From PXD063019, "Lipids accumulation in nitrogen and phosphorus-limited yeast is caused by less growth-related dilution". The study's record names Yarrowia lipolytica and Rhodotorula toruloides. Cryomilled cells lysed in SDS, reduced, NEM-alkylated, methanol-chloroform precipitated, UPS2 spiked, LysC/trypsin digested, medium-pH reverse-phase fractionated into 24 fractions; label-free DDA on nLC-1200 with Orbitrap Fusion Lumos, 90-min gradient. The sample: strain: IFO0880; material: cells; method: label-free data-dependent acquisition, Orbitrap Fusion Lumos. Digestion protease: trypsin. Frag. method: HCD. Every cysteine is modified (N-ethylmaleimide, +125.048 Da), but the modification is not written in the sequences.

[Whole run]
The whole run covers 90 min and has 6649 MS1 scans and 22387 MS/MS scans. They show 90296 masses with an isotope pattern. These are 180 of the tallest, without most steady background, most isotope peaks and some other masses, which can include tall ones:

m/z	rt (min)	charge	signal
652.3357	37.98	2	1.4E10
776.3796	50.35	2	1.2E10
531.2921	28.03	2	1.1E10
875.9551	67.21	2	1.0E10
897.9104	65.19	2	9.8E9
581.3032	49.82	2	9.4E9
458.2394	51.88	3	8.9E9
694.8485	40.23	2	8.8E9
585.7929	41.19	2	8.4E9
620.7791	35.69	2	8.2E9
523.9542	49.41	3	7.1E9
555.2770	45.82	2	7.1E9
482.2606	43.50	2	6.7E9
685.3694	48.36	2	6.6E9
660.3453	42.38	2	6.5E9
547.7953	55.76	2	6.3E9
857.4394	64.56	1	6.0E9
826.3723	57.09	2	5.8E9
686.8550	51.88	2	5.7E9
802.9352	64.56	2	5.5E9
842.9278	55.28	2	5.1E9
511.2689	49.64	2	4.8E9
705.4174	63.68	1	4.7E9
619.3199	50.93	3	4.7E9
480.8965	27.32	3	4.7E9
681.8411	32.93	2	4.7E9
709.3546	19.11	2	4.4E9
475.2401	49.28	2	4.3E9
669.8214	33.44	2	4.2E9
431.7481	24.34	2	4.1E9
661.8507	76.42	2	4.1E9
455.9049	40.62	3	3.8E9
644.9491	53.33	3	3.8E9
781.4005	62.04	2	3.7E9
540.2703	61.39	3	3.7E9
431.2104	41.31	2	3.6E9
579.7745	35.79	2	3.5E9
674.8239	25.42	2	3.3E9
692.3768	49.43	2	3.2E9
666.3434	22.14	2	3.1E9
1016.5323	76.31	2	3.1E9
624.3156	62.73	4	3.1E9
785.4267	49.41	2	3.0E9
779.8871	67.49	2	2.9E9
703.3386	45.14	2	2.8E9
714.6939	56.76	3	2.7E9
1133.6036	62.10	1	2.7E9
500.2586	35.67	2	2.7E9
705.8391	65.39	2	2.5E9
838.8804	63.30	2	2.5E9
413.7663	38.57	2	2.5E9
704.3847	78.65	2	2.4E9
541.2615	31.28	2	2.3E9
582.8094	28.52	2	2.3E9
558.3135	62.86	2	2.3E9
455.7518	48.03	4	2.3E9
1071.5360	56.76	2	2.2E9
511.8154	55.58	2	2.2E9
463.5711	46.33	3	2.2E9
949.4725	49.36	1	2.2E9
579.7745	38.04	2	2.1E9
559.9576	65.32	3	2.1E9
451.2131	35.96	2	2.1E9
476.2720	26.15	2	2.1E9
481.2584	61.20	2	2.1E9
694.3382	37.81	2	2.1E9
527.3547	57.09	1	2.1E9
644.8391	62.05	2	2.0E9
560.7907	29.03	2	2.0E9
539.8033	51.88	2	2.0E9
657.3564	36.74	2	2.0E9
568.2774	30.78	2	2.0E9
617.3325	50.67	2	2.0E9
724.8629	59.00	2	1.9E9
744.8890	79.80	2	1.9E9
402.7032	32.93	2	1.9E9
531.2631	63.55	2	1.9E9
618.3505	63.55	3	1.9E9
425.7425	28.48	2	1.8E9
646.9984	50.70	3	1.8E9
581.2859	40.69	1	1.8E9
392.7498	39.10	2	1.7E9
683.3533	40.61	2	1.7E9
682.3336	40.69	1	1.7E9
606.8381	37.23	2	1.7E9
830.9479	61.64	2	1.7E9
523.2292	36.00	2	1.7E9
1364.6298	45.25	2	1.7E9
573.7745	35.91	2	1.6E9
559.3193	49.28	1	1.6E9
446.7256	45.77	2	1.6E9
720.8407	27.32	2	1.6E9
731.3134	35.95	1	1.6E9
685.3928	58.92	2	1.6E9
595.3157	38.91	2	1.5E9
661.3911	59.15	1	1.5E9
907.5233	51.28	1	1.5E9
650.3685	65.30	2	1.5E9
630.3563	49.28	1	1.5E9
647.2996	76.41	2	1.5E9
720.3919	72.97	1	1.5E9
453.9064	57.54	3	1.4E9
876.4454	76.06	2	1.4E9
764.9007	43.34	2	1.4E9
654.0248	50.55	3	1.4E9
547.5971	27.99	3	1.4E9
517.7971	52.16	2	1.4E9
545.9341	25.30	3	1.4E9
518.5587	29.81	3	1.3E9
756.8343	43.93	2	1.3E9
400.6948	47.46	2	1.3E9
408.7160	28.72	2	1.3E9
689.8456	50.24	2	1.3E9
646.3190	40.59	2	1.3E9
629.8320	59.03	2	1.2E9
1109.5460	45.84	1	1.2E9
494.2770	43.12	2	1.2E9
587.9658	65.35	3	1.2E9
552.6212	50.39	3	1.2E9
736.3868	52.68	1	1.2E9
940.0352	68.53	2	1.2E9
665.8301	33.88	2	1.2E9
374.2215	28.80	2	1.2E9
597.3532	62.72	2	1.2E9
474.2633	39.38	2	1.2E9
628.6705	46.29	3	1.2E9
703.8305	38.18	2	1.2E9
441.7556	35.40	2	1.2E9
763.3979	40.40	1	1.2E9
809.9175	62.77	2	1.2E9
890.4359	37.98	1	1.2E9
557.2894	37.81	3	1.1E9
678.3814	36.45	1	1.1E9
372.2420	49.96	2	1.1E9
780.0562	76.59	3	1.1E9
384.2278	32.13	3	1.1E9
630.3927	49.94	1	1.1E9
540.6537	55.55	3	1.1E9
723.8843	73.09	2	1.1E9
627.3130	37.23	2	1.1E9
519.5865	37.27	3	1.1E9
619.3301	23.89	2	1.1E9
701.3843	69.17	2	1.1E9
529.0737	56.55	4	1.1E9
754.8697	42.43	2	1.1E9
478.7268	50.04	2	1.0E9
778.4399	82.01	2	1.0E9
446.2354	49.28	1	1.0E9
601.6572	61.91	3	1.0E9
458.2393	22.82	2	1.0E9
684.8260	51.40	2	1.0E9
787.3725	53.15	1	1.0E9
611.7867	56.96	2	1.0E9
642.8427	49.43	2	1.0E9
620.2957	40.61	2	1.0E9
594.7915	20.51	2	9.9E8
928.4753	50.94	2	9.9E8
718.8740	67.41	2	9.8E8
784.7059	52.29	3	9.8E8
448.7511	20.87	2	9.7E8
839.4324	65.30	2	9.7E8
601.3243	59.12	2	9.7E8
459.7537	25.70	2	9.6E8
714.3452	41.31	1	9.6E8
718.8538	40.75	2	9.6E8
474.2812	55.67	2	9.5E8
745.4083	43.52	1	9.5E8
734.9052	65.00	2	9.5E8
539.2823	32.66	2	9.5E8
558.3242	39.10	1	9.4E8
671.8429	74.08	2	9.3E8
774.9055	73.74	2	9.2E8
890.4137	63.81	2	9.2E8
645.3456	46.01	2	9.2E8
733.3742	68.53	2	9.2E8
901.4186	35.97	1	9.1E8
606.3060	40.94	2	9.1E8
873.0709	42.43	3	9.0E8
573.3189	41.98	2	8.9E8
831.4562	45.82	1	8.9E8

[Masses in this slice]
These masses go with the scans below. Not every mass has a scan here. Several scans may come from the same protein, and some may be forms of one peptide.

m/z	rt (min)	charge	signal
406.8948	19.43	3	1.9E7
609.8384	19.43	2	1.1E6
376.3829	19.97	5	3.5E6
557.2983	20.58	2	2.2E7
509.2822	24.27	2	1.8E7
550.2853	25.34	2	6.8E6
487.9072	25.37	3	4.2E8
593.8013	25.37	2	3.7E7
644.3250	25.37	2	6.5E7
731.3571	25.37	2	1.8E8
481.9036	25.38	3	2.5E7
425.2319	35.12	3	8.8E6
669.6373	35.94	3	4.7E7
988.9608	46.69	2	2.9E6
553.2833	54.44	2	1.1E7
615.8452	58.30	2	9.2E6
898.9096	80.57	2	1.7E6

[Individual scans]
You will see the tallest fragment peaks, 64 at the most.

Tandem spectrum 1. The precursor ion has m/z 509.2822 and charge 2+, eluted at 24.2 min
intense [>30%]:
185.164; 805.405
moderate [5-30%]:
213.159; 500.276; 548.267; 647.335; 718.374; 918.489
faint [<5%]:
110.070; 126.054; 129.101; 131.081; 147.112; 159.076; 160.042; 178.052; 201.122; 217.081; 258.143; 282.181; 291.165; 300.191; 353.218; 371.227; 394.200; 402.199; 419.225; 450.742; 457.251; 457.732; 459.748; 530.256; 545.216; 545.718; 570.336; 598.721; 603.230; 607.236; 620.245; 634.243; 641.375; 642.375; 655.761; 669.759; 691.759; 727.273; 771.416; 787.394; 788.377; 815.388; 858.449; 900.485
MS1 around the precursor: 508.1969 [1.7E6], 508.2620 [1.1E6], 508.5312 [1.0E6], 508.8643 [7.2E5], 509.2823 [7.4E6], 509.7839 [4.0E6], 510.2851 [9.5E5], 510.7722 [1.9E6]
Possible identities:
1) VLSAVEQGSK: almost certain
From: Non-structural maintenance of chromosomes element 1 homolog (FGENESH: predicted gene_1.438, A0A0K3C7C2)
Assigned peaks: 805.405 y8 | 185.164 a2 | 213.159 b2 | 647.335 y6 | 718.374 y7 | 918.489 y9 | 500.276 precursor-H2O(2+) | 548.267 y5 | 419.225 y4 | 450.742 y9-H2O(2+) | 459.748 y9(2+) | 159.076 SA internal | 787.394 y8-H2O | 300.191 b3 | 131.081 SA-CO internal | 394.200 y8-H2O(2+) | 353.218 b4-H2O | 147.112 y1 | 291.165 y3 | 129.101 y1-H2O | 402.199 y4-NH3 | 201.122 LS internal | 530.256 y5-H2O | 900.485 y9-H2O | 282.181 b3-H2O | 371.227 b4 | 788.377 y8-NH3 | 258.143 SAV internal

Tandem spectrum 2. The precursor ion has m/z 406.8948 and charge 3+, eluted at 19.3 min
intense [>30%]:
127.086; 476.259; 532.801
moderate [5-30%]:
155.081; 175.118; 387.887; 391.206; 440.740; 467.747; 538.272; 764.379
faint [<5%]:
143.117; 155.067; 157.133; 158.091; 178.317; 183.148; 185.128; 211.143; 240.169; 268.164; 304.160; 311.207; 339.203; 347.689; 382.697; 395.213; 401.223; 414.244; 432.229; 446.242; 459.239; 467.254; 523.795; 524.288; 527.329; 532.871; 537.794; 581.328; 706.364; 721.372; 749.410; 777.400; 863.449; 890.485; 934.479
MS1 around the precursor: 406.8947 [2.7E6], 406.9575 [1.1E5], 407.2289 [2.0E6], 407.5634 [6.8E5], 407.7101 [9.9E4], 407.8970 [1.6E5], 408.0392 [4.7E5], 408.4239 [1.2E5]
Possible identities:
1) GPLAVSRPHER: almost certain
From: RHTO0S11e03796g1_1 (RHTO0S_11e03796g, A0A061B750)
Assigned peaks: 476.259 y8(2+) | 532.801 y9(2+) | 127.086 a2 | 440.740 y7(2+) | 155.081 b2 | 391.206 y6(2+) | 175.118 y1 | 538.272 y4 | 387.887 y10(3+) | 764.379 y6-NH3 | 467.747 y8-NH3(2+) | 183.148 PL-CO internal | 268.164 b3 | 524.288 y9-NH3(2+) | 432.229 y7-NH3(2+) | 240.169 a3 | 863.449 y7-NH3 | 523.795 y9-H2O(2+) | 467.254 y8-H2O(2+) | 339.203 b4 | 414.244 AVSR internal | 311.207 a4 | 581.328 y10(2+) | 185.128 LA internal | 157.133 LA-CO internal | 382.697 y6-NH3(2+) | 347.689 y5(2+) | 158.091 y1-NH3 | 304.160 y2 | 211.143 PL internal | 401.223 precursor-NH3(3+) | 934.479 y8-NH3

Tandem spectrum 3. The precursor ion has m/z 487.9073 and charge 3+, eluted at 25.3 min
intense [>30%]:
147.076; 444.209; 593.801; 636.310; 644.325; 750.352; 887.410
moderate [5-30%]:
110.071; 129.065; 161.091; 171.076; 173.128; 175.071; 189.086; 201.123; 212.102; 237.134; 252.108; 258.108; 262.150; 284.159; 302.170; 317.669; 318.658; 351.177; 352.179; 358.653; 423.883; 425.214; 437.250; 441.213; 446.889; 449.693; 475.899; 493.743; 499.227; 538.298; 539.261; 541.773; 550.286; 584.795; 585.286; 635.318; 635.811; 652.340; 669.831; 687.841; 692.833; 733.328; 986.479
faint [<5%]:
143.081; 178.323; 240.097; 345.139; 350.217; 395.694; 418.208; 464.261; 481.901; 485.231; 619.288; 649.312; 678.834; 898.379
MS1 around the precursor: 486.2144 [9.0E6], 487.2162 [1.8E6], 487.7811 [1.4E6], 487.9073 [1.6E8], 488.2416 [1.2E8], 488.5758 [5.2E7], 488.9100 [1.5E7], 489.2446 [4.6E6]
Possible identities:
1) SSTSLVHNPNYSR: almost certain
From: Aldehyde dehydrogenase (FGENESH: predicted gene_9.37, A0A061BG46)
Assigned peaks: 636.310 y5 | 644.325 y11(2+) | 593.801 y10(2+) | 750.352 y6 | 444.209 y7(2+) | 887.410 y7 | 147.076 a2 | 493.743 y8(2+) | 550.286 y9(2+) | 175.071 b2 | 687.841 y12(2+) | 110.071 imm H | 318.658 y5(2+) | 986.479 y8 | 284.159 TSL-H2O internal | 252.108 HN internal | 425.214 y3 | 258.108 b3-H2O | 237.134 VH internal | 171.076 ST-H2O internal | 635.811 y11-NH3(2+) | 539.261 y4 | 635.318 y11-H2O(2+) | 585.286 y10-NH3(2+) | 302.170 TSL internal | 173.128 SL-CO internal | 541.773 y9-NH3(2+) | 351.177 VHN internal | 161.091 ST-CO internal | 189.086 ST internal | 584.795 y10-H2O(2+) | 733.328 y6-NH3 | 262.150 y2 | 212.102 NP internal | 437.250 SLVH internal | 201.123 SL internal | 345.139 b4-H2O | 619.288 y5-NH3 | 678.834 y12-H2O(2+) | 485.231 y8-NH3(2+) | 464.261 LVHN internal | 481.901 precursor-H2O(3+) | 350.217 LVH internal

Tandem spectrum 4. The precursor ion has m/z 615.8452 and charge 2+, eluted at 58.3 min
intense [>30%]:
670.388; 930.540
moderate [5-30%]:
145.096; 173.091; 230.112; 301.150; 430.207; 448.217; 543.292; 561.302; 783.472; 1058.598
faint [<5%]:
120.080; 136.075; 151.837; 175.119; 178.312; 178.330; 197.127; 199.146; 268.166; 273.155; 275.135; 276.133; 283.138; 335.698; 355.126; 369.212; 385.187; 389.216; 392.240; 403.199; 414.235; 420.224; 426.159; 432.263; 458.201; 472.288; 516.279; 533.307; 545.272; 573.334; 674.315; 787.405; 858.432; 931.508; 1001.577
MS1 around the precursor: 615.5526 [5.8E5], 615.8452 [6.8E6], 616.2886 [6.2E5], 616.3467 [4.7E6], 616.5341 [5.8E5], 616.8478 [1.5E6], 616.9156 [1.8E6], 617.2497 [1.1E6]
Possible identities:
1) TAGAFLPTPVTR: almost certain
From: Glycylpeptide N-tetradecanoyltransferase (AAT19DRAFT_15158, A0A2T0A6E8)
Assigned peaks: 670.388 y6 | 930.540 y8 | 783.472 y7 | 1058.598 y10 | 230.112 b3 | 430.207 b5-H2O | 543.292 b6-H2O | 301.150 b4 | 145.096 a2 | 173.091 b2 | 448.217 b5 | 561.302 b6 | 533.307 a6 | 276.133 GAF internal | 273.155 a4 | 120.080 imm F | 420.224 a5 | 1001.577 y9 | 283.138 b4-H2O | 472.288 y4 | 175.119 y1 | 392.240 y7(2+) | 389.216 GAFL internal | 335.698 y6(2+) | 573.334 y5 | 197.127 PV internal

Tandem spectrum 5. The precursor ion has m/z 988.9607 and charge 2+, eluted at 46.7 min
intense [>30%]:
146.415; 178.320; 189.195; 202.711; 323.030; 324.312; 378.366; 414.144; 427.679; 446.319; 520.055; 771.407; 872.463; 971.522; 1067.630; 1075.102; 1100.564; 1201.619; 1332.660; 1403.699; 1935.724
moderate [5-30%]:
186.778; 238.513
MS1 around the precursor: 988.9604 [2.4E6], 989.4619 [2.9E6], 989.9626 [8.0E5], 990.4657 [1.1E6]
Possible identities:
1) MANEQAMTEVTPTVNAGGR: highly likely
From: RHTO0S11e03796g1_1 (RHTO0S_11e03796g, A0A061B750)
Assigned peaks: 1332.660 y13 | 1403.699 y14 | 1201.619 y12 | 971.522 y10 | 771.407 y8 | 872.463 y9 | 1100.564 y11

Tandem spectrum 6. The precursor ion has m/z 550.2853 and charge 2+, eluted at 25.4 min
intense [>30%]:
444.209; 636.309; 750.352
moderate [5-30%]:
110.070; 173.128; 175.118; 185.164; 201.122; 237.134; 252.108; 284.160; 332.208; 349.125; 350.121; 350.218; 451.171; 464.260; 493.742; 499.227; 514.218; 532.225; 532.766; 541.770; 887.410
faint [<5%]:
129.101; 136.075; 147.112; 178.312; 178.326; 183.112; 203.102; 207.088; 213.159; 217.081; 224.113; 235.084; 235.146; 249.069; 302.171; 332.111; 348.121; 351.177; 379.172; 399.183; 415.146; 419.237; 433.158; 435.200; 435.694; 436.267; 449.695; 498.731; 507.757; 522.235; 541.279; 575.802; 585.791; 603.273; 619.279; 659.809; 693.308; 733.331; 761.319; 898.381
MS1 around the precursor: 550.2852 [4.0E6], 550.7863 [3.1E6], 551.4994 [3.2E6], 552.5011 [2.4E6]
Against scan 3, this peptide measures about 362.14 Da lighter. The two peak together, so the shorter may have broken off the longer in the ion source. Recurring here: scan 3's y5, y6, y7, y7(2+) and y8(2+).
Possible identities:
1) LVHNPNYSR: almost certain
From: Aldehyde dehydrogenase (FGENESH: predicted gene_9.37, A0A061BG46)
Assigned peaks: 444.209 y7(2+) | 636.309 y5 | 750.352 y6 | 350.218 b3 | 887.410 y7 | 252.108 HN internal | 110.070 imm H | 185.164 a2 | 493.742 y8(2+) | 464.260 b4 | 541.770 precursor-NH3(2+) | 175.118 y1 | 332.208 b3-H2O | 237.134 VH internal | 136.075 imm Y | 541.279 precursor-H2O(2+) | 435.694 y7-NH3(2+) | 436.267 a4 | 213.159 b2 | 733.331 y6-NH3 | 435.200 y7-H2O(2+) | 351.177 VHN internal | 619.279 y5-NH3 | 224.113 HN-CO internal

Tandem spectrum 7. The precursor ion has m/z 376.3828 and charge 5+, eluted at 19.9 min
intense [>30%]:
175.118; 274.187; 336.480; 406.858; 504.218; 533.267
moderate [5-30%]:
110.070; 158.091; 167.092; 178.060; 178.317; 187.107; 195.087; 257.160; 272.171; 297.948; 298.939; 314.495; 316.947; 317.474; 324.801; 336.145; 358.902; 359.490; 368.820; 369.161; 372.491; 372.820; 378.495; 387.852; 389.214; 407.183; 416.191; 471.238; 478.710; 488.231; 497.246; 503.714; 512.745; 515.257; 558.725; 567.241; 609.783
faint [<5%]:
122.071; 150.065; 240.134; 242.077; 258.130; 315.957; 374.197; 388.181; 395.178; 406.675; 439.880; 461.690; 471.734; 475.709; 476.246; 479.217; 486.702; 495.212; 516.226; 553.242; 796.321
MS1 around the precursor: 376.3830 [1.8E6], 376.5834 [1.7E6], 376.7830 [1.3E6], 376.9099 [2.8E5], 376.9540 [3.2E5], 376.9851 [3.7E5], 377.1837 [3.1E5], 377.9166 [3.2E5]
Possible identities: unidentified

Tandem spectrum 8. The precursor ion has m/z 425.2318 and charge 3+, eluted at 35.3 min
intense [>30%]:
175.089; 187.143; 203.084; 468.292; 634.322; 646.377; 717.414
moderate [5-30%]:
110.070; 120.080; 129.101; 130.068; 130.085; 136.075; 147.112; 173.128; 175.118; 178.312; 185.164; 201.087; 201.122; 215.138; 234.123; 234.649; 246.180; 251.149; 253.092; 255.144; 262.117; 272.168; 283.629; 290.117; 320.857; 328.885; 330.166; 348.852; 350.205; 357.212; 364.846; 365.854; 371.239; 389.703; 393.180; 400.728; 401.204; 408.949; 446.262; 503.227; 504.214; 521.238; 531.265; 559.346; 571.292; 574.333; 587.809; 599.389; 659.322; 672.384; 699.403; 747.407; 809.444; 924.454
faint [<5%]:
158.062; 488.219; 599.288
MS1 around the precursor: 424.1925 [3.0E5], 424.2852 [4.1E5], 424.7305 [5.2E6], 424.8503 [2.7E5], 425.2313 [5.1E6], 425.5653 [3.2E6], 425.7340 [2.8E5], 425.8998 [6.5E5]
Possible identities:
1) VLHDHGFPVPR: almost certain
From: Non-structural maintenance of chromosomes element 1 homolog (FGENESH: predicted gene_1.438, A0A0K3C7C2)
Assigned peaks: 468.292 y4 | 531.265 y9(2+) | 120.080 imm F | 272.168 y2 | 185.164 a2 | 234.649 y4(2+) | 809.444 y7 | 659.322 b6 | 175.118 y1 | 330.166 b6(2+) | 672.384 y6 | 110.070 imm H | 587.809 y10(2+) | 371.239 y3 | 924.454 y8 | 255.144 y2-NH3

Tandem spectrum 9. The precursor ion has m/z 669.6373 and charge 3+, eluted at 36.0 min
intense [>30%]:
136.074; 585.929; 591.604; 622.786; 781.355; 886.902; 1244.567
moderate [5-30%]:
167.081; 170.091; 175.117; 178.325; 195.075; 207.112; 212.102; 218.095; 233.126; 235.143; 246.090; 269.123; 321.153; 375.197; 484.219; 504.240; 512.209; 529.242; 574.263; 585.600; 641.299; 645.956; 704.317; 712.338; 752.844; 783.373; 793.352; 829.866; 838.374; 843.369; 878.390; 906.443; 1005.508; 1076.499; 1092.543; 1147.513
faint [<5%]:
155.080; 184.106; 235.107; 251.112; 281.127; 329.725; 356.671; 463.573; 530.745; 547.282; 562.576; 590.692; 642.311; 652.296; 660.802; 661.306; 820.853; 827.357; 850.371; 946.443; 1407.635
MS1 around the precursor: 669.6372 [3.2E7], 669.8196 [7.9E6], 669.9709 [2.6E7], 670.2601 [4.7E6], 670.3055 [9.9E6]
Possible identities:
1) AYPNGPYPSNYAAHEAER: almost certain
From: BY PROTMAP: gi|647401031|emb|CDR46961.1| RHTO0S13e04104g1_1 [Rhodosporidium toruloides] (FGENESH: predicted gene_18.59, A0A0K3CS35)
Assigned peaks: 622.786 y11(2+) | 591.604 y16(3+) | 1244.567 y11 | 781.355 y14(2+) | 136.074 imm Y | 886.902 y16(2+) | 207.112 a2 | 212.102 PN internal | 838.374 y15(2+) | 712.338 y6 | 783.373 y7 | 641.299 y5 | 321.153 y5(2+) | 752.844 y13(2+) | 269.123 PNG internal | 829.866 y15-NH3(2+) | 504.240 y4 | 704.317 y12(2+) | 1147.513 y10 | 645.956 y17(3+) | 574.263 y10(2+) | 878.390 y16-NH3(2+) | 375.197 y3 | 529.242 PNGPY internal | 175.117 y1 | 843.369 b8-NH3 | 184.106 PN-CO internal | 356.671 y6(2+) | 530.745 y9(2+) | 946.443 y8 | 1407.635 y12 | 235.107 b2 | 155.080 GP internal

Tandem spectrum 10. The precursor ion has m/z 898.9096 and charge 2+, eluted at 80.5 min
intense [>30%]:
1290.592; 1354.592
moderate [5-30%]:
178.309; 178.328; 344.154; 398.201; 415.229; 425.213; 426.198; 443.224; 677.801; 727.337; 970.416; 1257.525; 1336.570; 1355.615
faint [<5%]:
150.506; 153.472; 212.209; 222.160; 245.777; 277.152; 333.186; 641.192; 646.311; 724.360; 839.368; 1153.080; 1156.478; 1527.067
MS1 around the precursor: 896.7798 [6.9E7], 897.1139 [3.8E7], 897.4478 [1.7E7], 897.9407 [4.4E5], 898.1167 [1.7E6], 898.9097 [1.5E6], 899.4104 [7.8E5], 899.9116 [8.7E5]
Possible identities:
1) ASANVPTWMDM[+15.9949]IMASR: about even
2) ASANVPTWMDMIM[+15.9949]ASR: about even
The doubt is over which residue is modified.
From: Aldehyde dehydrogenase (FGENESH: predicted gene_9.37, A0A061BG46)
Assigned peaks for the leading candidate: 1354.592 y11 | 1290.592 y11-CH4SO | 443.224 b5 | 677.801 y11(2+) | 344.154 b4 | 426.198 b5-NH3 | 415.229 a5 | 970.416 y8 | 1257.525 y10 | 425.213 b5-H2O | 727.337 y12(2+) | 1336.570 y11-H2O | 1156.478 y9 | 333.186 y3 | 724.360 y6 | 839.368 y7

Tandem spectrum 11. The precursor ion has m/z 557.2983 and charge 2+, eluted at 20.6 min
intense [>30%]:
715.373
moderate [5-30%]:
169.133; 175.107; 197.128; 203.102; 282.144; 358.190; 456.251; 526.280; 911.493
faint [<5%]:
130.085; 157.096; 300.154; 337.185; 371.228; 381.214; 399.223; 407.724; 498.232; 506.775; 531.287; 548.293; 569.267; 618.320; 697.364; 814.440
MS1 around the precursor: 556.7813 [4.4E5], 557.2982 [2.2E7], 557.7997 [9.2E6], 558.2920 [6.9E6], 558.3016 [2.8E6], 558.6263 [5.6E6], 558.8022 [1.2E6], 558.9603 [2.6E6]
Possible identities:
1) TTPVPSGNAAAK: almost certain
From: BY PROTMAP: gi|647401031|emb|CDR46961.1| RHTO0S13e04104g1_1 [Rhodosporidium toruloides] (FGENESH: predicted gene_18.59, A0A0K3CS35)
Assigned peaks: 715.373 y8 | 358.190 y8(2+) | 169.133 PV-CO internal | 911.493 y10 | 197.128 PV internal | 456.251 y10(2+) | 175.107 a2 | 203.102 b2 | 282.144 b3-H2O | 130.085 y1-NH3 | 399.223 b4 | 814.440 y9 | 618.320 y7 | 371.228 a4 | 531.287 y6 | 697.364 y8-H2O | 381.214 b4-H2O | 548.293 precursor-H2O(2+) | 498.232 PSGNAA internal | 300.154 b3 | 407.724 y9(2+) | 506.775 y11(2+)

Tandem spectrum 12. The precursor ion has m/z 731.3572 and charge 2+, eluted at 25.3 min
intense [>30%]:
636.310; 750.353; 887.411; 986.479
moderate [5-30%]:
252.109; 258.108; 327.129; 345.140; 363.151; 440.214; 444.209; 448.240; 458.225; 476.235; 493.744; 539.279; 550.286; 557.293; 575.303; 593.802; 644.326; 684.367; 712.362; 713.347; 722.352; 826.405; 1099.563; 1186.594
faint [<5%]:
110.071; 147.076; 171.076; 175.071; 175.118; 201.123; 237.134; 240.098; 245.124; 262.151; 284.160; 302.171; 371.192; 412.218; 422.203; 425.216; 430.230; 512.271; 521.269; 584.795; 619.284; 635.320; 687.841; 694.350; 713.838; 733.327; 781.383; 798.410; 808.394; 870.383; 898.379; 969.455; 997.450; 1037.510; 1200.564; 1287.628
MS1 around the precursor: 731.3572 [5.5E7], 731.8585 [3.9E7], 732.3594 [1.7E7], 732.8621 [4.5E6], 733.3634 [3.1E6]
The same neutral mass as scan 3, in a different charge state and at about the same time. Recurring here: that scan's y7, y7(2+), y8, y8(2+), y9(2+), y10(2+), y11(2+) and y12(2+).
Possible identities:
1) SSTSLVHNPNYSR: almost certain
From: Aldehyde dehydrogenase (FGENESH: predicted gene_9.37, A0A061BG46)
Assigned peaks: 887.411 y7 | 750.353 y6 | 636.310 y5 | 986.479 y8 | 444.209 y7(2+) | 722.352 precursor-H2O(2+) | 458.225 b5-H2O | 826.405 b8 | 345.140 b4-H2O | 644.326 y11(2+) | 712.362 b7 | 593.802 y10(2+) | 1099.563 y9 | 1186.594 y10 | 476.235 b5 | 493.744 y8(2+) | 258.108 b3-H2O | 550.286 y9(2+) | 684.367 a7 | 448.240 a5 | 575.303 b6 | 363.151 b4 | 557.293 b6-H2O | 252.109 HN internal | 110.071 imm H | 175.118 y1 | 687.841 y12(2+) | 870.383 y7-NH3 | 635.320 y11-H2O(2+) | 798.410 a8 | 733.327 y6-NH3 | 262.151 y2 | 284.160 TSL-H2O internal | 694.350 b7-H2O | 175.071 b2 | 619.284 y5-NH3 | 1200.564 b11 | 237.134 VH internal | 808.394 b8-H2O | 969.455 y8-NH3 | 1037.510 b10 | 302.171 TSL internal | 584.795 y10-H2O(2+) | 425.216 y3 | 147.076 a2 | 201.123 SL internal | 245.124 y2-NH3

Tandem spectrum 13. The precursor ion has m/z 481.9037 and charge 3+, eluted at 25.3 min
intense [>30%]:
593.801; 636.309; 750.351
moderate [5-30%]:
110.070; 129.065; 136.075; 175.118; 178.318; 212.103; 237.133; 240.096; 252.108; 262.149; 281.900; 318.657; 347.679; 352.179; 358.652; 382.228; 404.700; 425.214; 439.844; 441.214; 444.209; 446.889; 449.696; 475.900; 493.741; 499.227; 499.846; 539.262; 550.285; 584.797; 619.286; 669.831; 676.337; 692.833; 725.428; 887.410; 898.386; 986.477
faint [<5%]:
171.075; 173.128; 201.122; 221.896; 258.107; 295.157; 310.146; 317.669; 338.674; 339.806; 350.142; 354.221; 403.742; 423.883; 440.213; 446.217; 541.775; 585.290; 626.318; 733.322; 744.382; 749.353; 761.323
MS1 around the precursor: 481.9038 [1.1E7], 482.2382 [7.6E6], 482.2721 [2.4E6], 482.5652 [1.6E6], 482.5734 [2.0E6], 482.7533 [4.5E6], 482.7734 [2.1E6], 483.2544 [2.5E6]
Possible identities:
1) SST[-18.0106]SLVHNPNYSR: about even
2) S[-18.0106]STSLVHNPNYSR: less likely
3) SS[-18.0106]TSLVHNPNYSR: less likely
The doubt is over which residue is modified.
From: Aldehyde dehydrogenase (FGENESH: predicted gene_9.37, A0A061BG46)
Assigned peaks for the leading candidate: 636.309 y5 | 750.351 y6 | 593.801 y10(2+) | 110.070 imm H | 887.410 y7 | 318.657 y5(2+) | 444.209 y7(2+) | 669.831 y12-H2O(2+) | 425.214 y3 | 493.741 y8(2+) | 252.108 HN internal | 550.285 y9(2+) | 986.477 y8 | 175.118 y1 | 619.286 y5-NH3 | 136.075 imm Y | 212.103 NP internal | 404.700 b8(2+) | 584.797 y10-H2O(2+) | 676.337 b7-H2O | 237.133 VH internal | 262.149 y2 | 240.096 b3-H2O | 347.679 b7(2+) | 475.900 precursor-H2O(3+) | 585.290 y10-NH3(2+) | 171.075 ST[-18.0106] internal | 440.213 b5-H2O | 338.674 b7-H2O(2+) | 201.122 SL internal | 626.318 y11-H2O(2+) | 258.107 b3 | 423.883 y11(3+) | 310.146 y5-NH3(2+) | 733.322 y6-NH3 | 541.775 y9-NH3(2+) | 173.128 SL-CO internal

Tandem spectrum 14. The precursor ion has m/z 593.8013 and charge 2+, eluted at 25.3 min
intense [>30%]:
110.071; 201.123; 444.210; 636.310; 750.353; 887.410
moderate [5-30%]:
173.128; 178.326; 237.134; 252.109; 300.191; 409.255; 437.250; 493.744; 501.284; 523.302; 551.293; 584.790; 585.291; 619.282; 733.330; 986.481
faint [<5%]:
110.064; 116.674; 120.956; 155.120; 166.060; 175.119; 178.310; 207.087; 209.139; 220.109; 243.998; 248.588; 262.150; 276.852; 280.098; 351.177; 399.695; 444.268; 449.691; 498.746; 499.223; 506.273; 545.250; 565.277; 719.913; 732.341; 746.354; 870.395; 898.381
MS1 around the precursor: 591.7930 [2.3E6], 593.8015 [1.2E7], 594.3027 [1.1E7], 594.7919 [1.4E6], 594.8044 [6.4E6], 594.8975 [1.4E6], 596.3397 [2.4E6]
Against scan 6, the neutral mass is about 87.03 Da heavier. The two peak together, so the shorter may have broken off the longer in the ion source. The peaks in common include scan 6's y1, y5, y6, y7, y7(2+) and y8(2+). Moved by the same mass: scan 6's b2 to 300.191 (b3 here), b3 to 437.250 (b4 here), b4 to 551.293 (b5 here).
Possible identities:
1) SLVHNPNYSR: almost certain
From: Aldehyde dehydrogenase (FGENESH: predicted gene_9.37, A0A061BG46)
Assigned peaks: 636.310 y5 | 750.353 y6 | 444.210 y7(2+) | 887.410 y7 | 110.071 imm H | 201.123 b2 | 173.128 a2 | 493.744 y8(2+) | 252.109 HN internal | 551.293 b5 | 437.250 b4 | 986.481 y8 | 237.134 VH internal | 409.255 a4 | 585.291 precursor-NH3(2+) | 523.302 a5 | 300.191 b3 | 733.330 y6-NH3 | 619.282 y5-NH3 | 351.177 VHN internal | 175.119 y1 | 209.139 VH-CO internal | 262.150 y2 | 732.341 y6-H2O

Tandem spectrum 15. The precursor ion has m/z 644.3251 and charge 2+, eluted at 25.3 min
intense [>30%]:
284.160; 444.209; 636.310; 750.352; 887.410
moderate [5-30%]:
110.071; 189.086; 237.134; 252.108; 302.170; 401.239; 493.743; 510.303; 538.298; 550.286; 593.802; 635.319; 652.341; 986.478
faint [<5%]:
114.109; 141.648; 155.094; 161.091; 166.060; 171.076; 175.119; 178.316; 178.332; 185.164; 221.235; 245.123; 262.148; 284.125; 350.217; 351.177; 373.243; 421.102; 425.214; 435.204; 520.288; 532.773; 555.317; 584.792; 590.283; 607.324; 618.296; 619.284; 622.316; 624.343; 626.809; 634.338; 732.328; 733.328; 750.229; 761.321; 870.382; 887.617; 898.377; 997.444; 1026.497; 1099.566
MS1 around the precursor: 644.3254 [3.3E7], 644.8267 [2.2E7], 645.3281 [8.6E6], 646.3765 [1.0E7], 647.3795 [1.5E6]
Relative to scan 14, this peptide measures about 101.05 Da heavier. The two peak together, so the shorter may have broken off the longer in the ion source. Shared peaks include scan 14's y1, y2, y5, y6, y7, y7(2+), y8 and y8(2+). Shifted by that mass: that scan's b2 to 302.170 (b3 here), b3 to 401.239 (b4 here), b4 to 538.298 (b5 here), b5 to 652.341 (b6 here).
Possible identities:
1) TSLVHNPNYSR: almost certain
From: Aldehyde dehydrogenase (FGENESH: predicted gene_9.37, A0A061BG46)
Assigned peaks: 887.410 y7 | 750.352 y6 | 636.310 y5 | 444.209 y7(2+) | 284.160 b3-H2O | 986.478 y8 | 302.170 b3 | 538.298 b5 | 652.341 b6 | 635.319 precursor-H2O(2+) | 493.743 y8(2+) | 110.071 imm H | 550.286 y9(2+) | 252.108 HN internal | 593.802 y10(2+) | 189.086 b2 | 510.303 a5 | 401.239 b4 | 237.134 VH internal | 1099.566 y9 | 733.328 y6-NH3 | 520.288 b5-H2O | 870.382 y7-NH3 | 373.243 a4 | 351.177 VHN internal | 161.091 a2 | 619.284 y5-NH3 | 175.119 y1 | 624.343 a6 | 350.217 LVH internal | 1026.497 b9 | 262.148 y2 | 435.204 y7-H2O(2+) | 171.076 b2-H2O | 584.792 y10-H2O(2+) | 425.214 y3 | 618.296 y5-H2O | 245.123 y2-NH3

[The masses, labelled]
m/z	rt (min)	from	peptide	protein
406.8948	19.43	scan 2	GPLAVSRPHER	RHTO0S11e03796g1_1 (A0A061B750)
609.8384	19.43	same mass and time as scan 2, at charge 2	GPLAVSRPHER	RHTO0S11e03796g1_1 (A0A061B750)
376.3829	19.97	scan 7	unassigned	-
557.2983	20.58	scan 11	TTPVPSGNAAAK	BY PROTMAP: gi|647401031|emb|CDR46961.1| RHTO0S13e04104g1_1 [Rhodosporidium toruloides] (A0A0K3CS35)
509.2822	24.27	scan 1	VLSAVEQGSK	Non-structural maintenance of chromosomes element 1 homolog (A0A0K3C7C2)
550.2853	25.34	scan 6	LVHNPNYSR	Aldehyde dehydrogenase (A0A061BG46)
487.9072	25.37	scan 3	SSTSLVHNPNYSR	Aldehyde dehydrogenase (A0A061BG46)
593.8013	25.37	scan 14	SLVHNPNYSR	Aldehyde dehydrogenase (A0A061BG46)
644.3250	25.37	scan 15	TSLVHNPNYSR	Aldehyde dehydrogenase (A0A061BG46)
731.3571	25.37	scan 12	SSTSLVHNPNYSR	Aldehyde dehydrogenase (A0A061BG46)
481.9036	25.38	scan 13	SST[-18.0106]SLVHNPNYSR (site uncertain)	Aldehyde dehydrogenase (A0A061BG46)
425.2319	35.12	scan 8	VLHDHGFPVPR	Non-structural maintenance of chromosomes element 1 homolog (A0A0K3C7C2)
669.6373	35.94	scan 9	AYPNGPYPSNYAAHEAER	BY PROTMAP: gi|647401031|emb|CDR46961.1| RHTO0S13e04104g1_1 [Rhodosporidium toruloides] (A0A0K3CS35)
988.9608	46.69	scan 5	MANEQAMTEVTPTVNAGGR	RHTO0S11e03796g1_1 (A0A061B750)
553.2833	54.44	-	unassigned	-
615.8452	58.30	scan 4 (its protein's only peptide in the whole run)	TAGAFLPTPVTR	Glycylpeptide N-tetradecanoyltransferase (A0A2T0A6E8) (rests on one peptide)
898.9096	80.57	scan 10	ASANVPTWMDM[+15.9949]IMASR (site uncertain)	Aldehyde dehydrogenase (A0A061BG46)

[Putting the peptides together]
- Scans 1 and 8: 2 peptides of Non-structural maintenance of chromosomes element 1 homolog (FGENESH: predicted gene_1.438, A0A0K3C7C2). These scans cover residues 18-27 and 151-161 of its 2597 residues.
- Scans 2 and 5: 2 peptides of RHTO0S11e03796g1_1 (RHTO0S_11e03796g, A0A061B750). These scans cover residues 44-62 and 66-76 of its 89 residues.
- Scans 3, 6, 10, 12, 13, 14 and 15: 5 peptides of Aldehyde dehydrogenase (FGENESH: predicted gene_9.37, A0A061BG46). These scans cover residues 292-304 and 449-464 of its 504 residues.
- Scans 9 and 11: 2 peptides of BY PROTMAP: gi|647401031|emb|CDR46961.1| RHTO0S13e04104g1_1 [Rhodosporidium toruloides] (FGENESH: predicted gene_18.59, A0A0K3CS35). These scans cover residues 835-852 and 921-932 of its 1045 residues.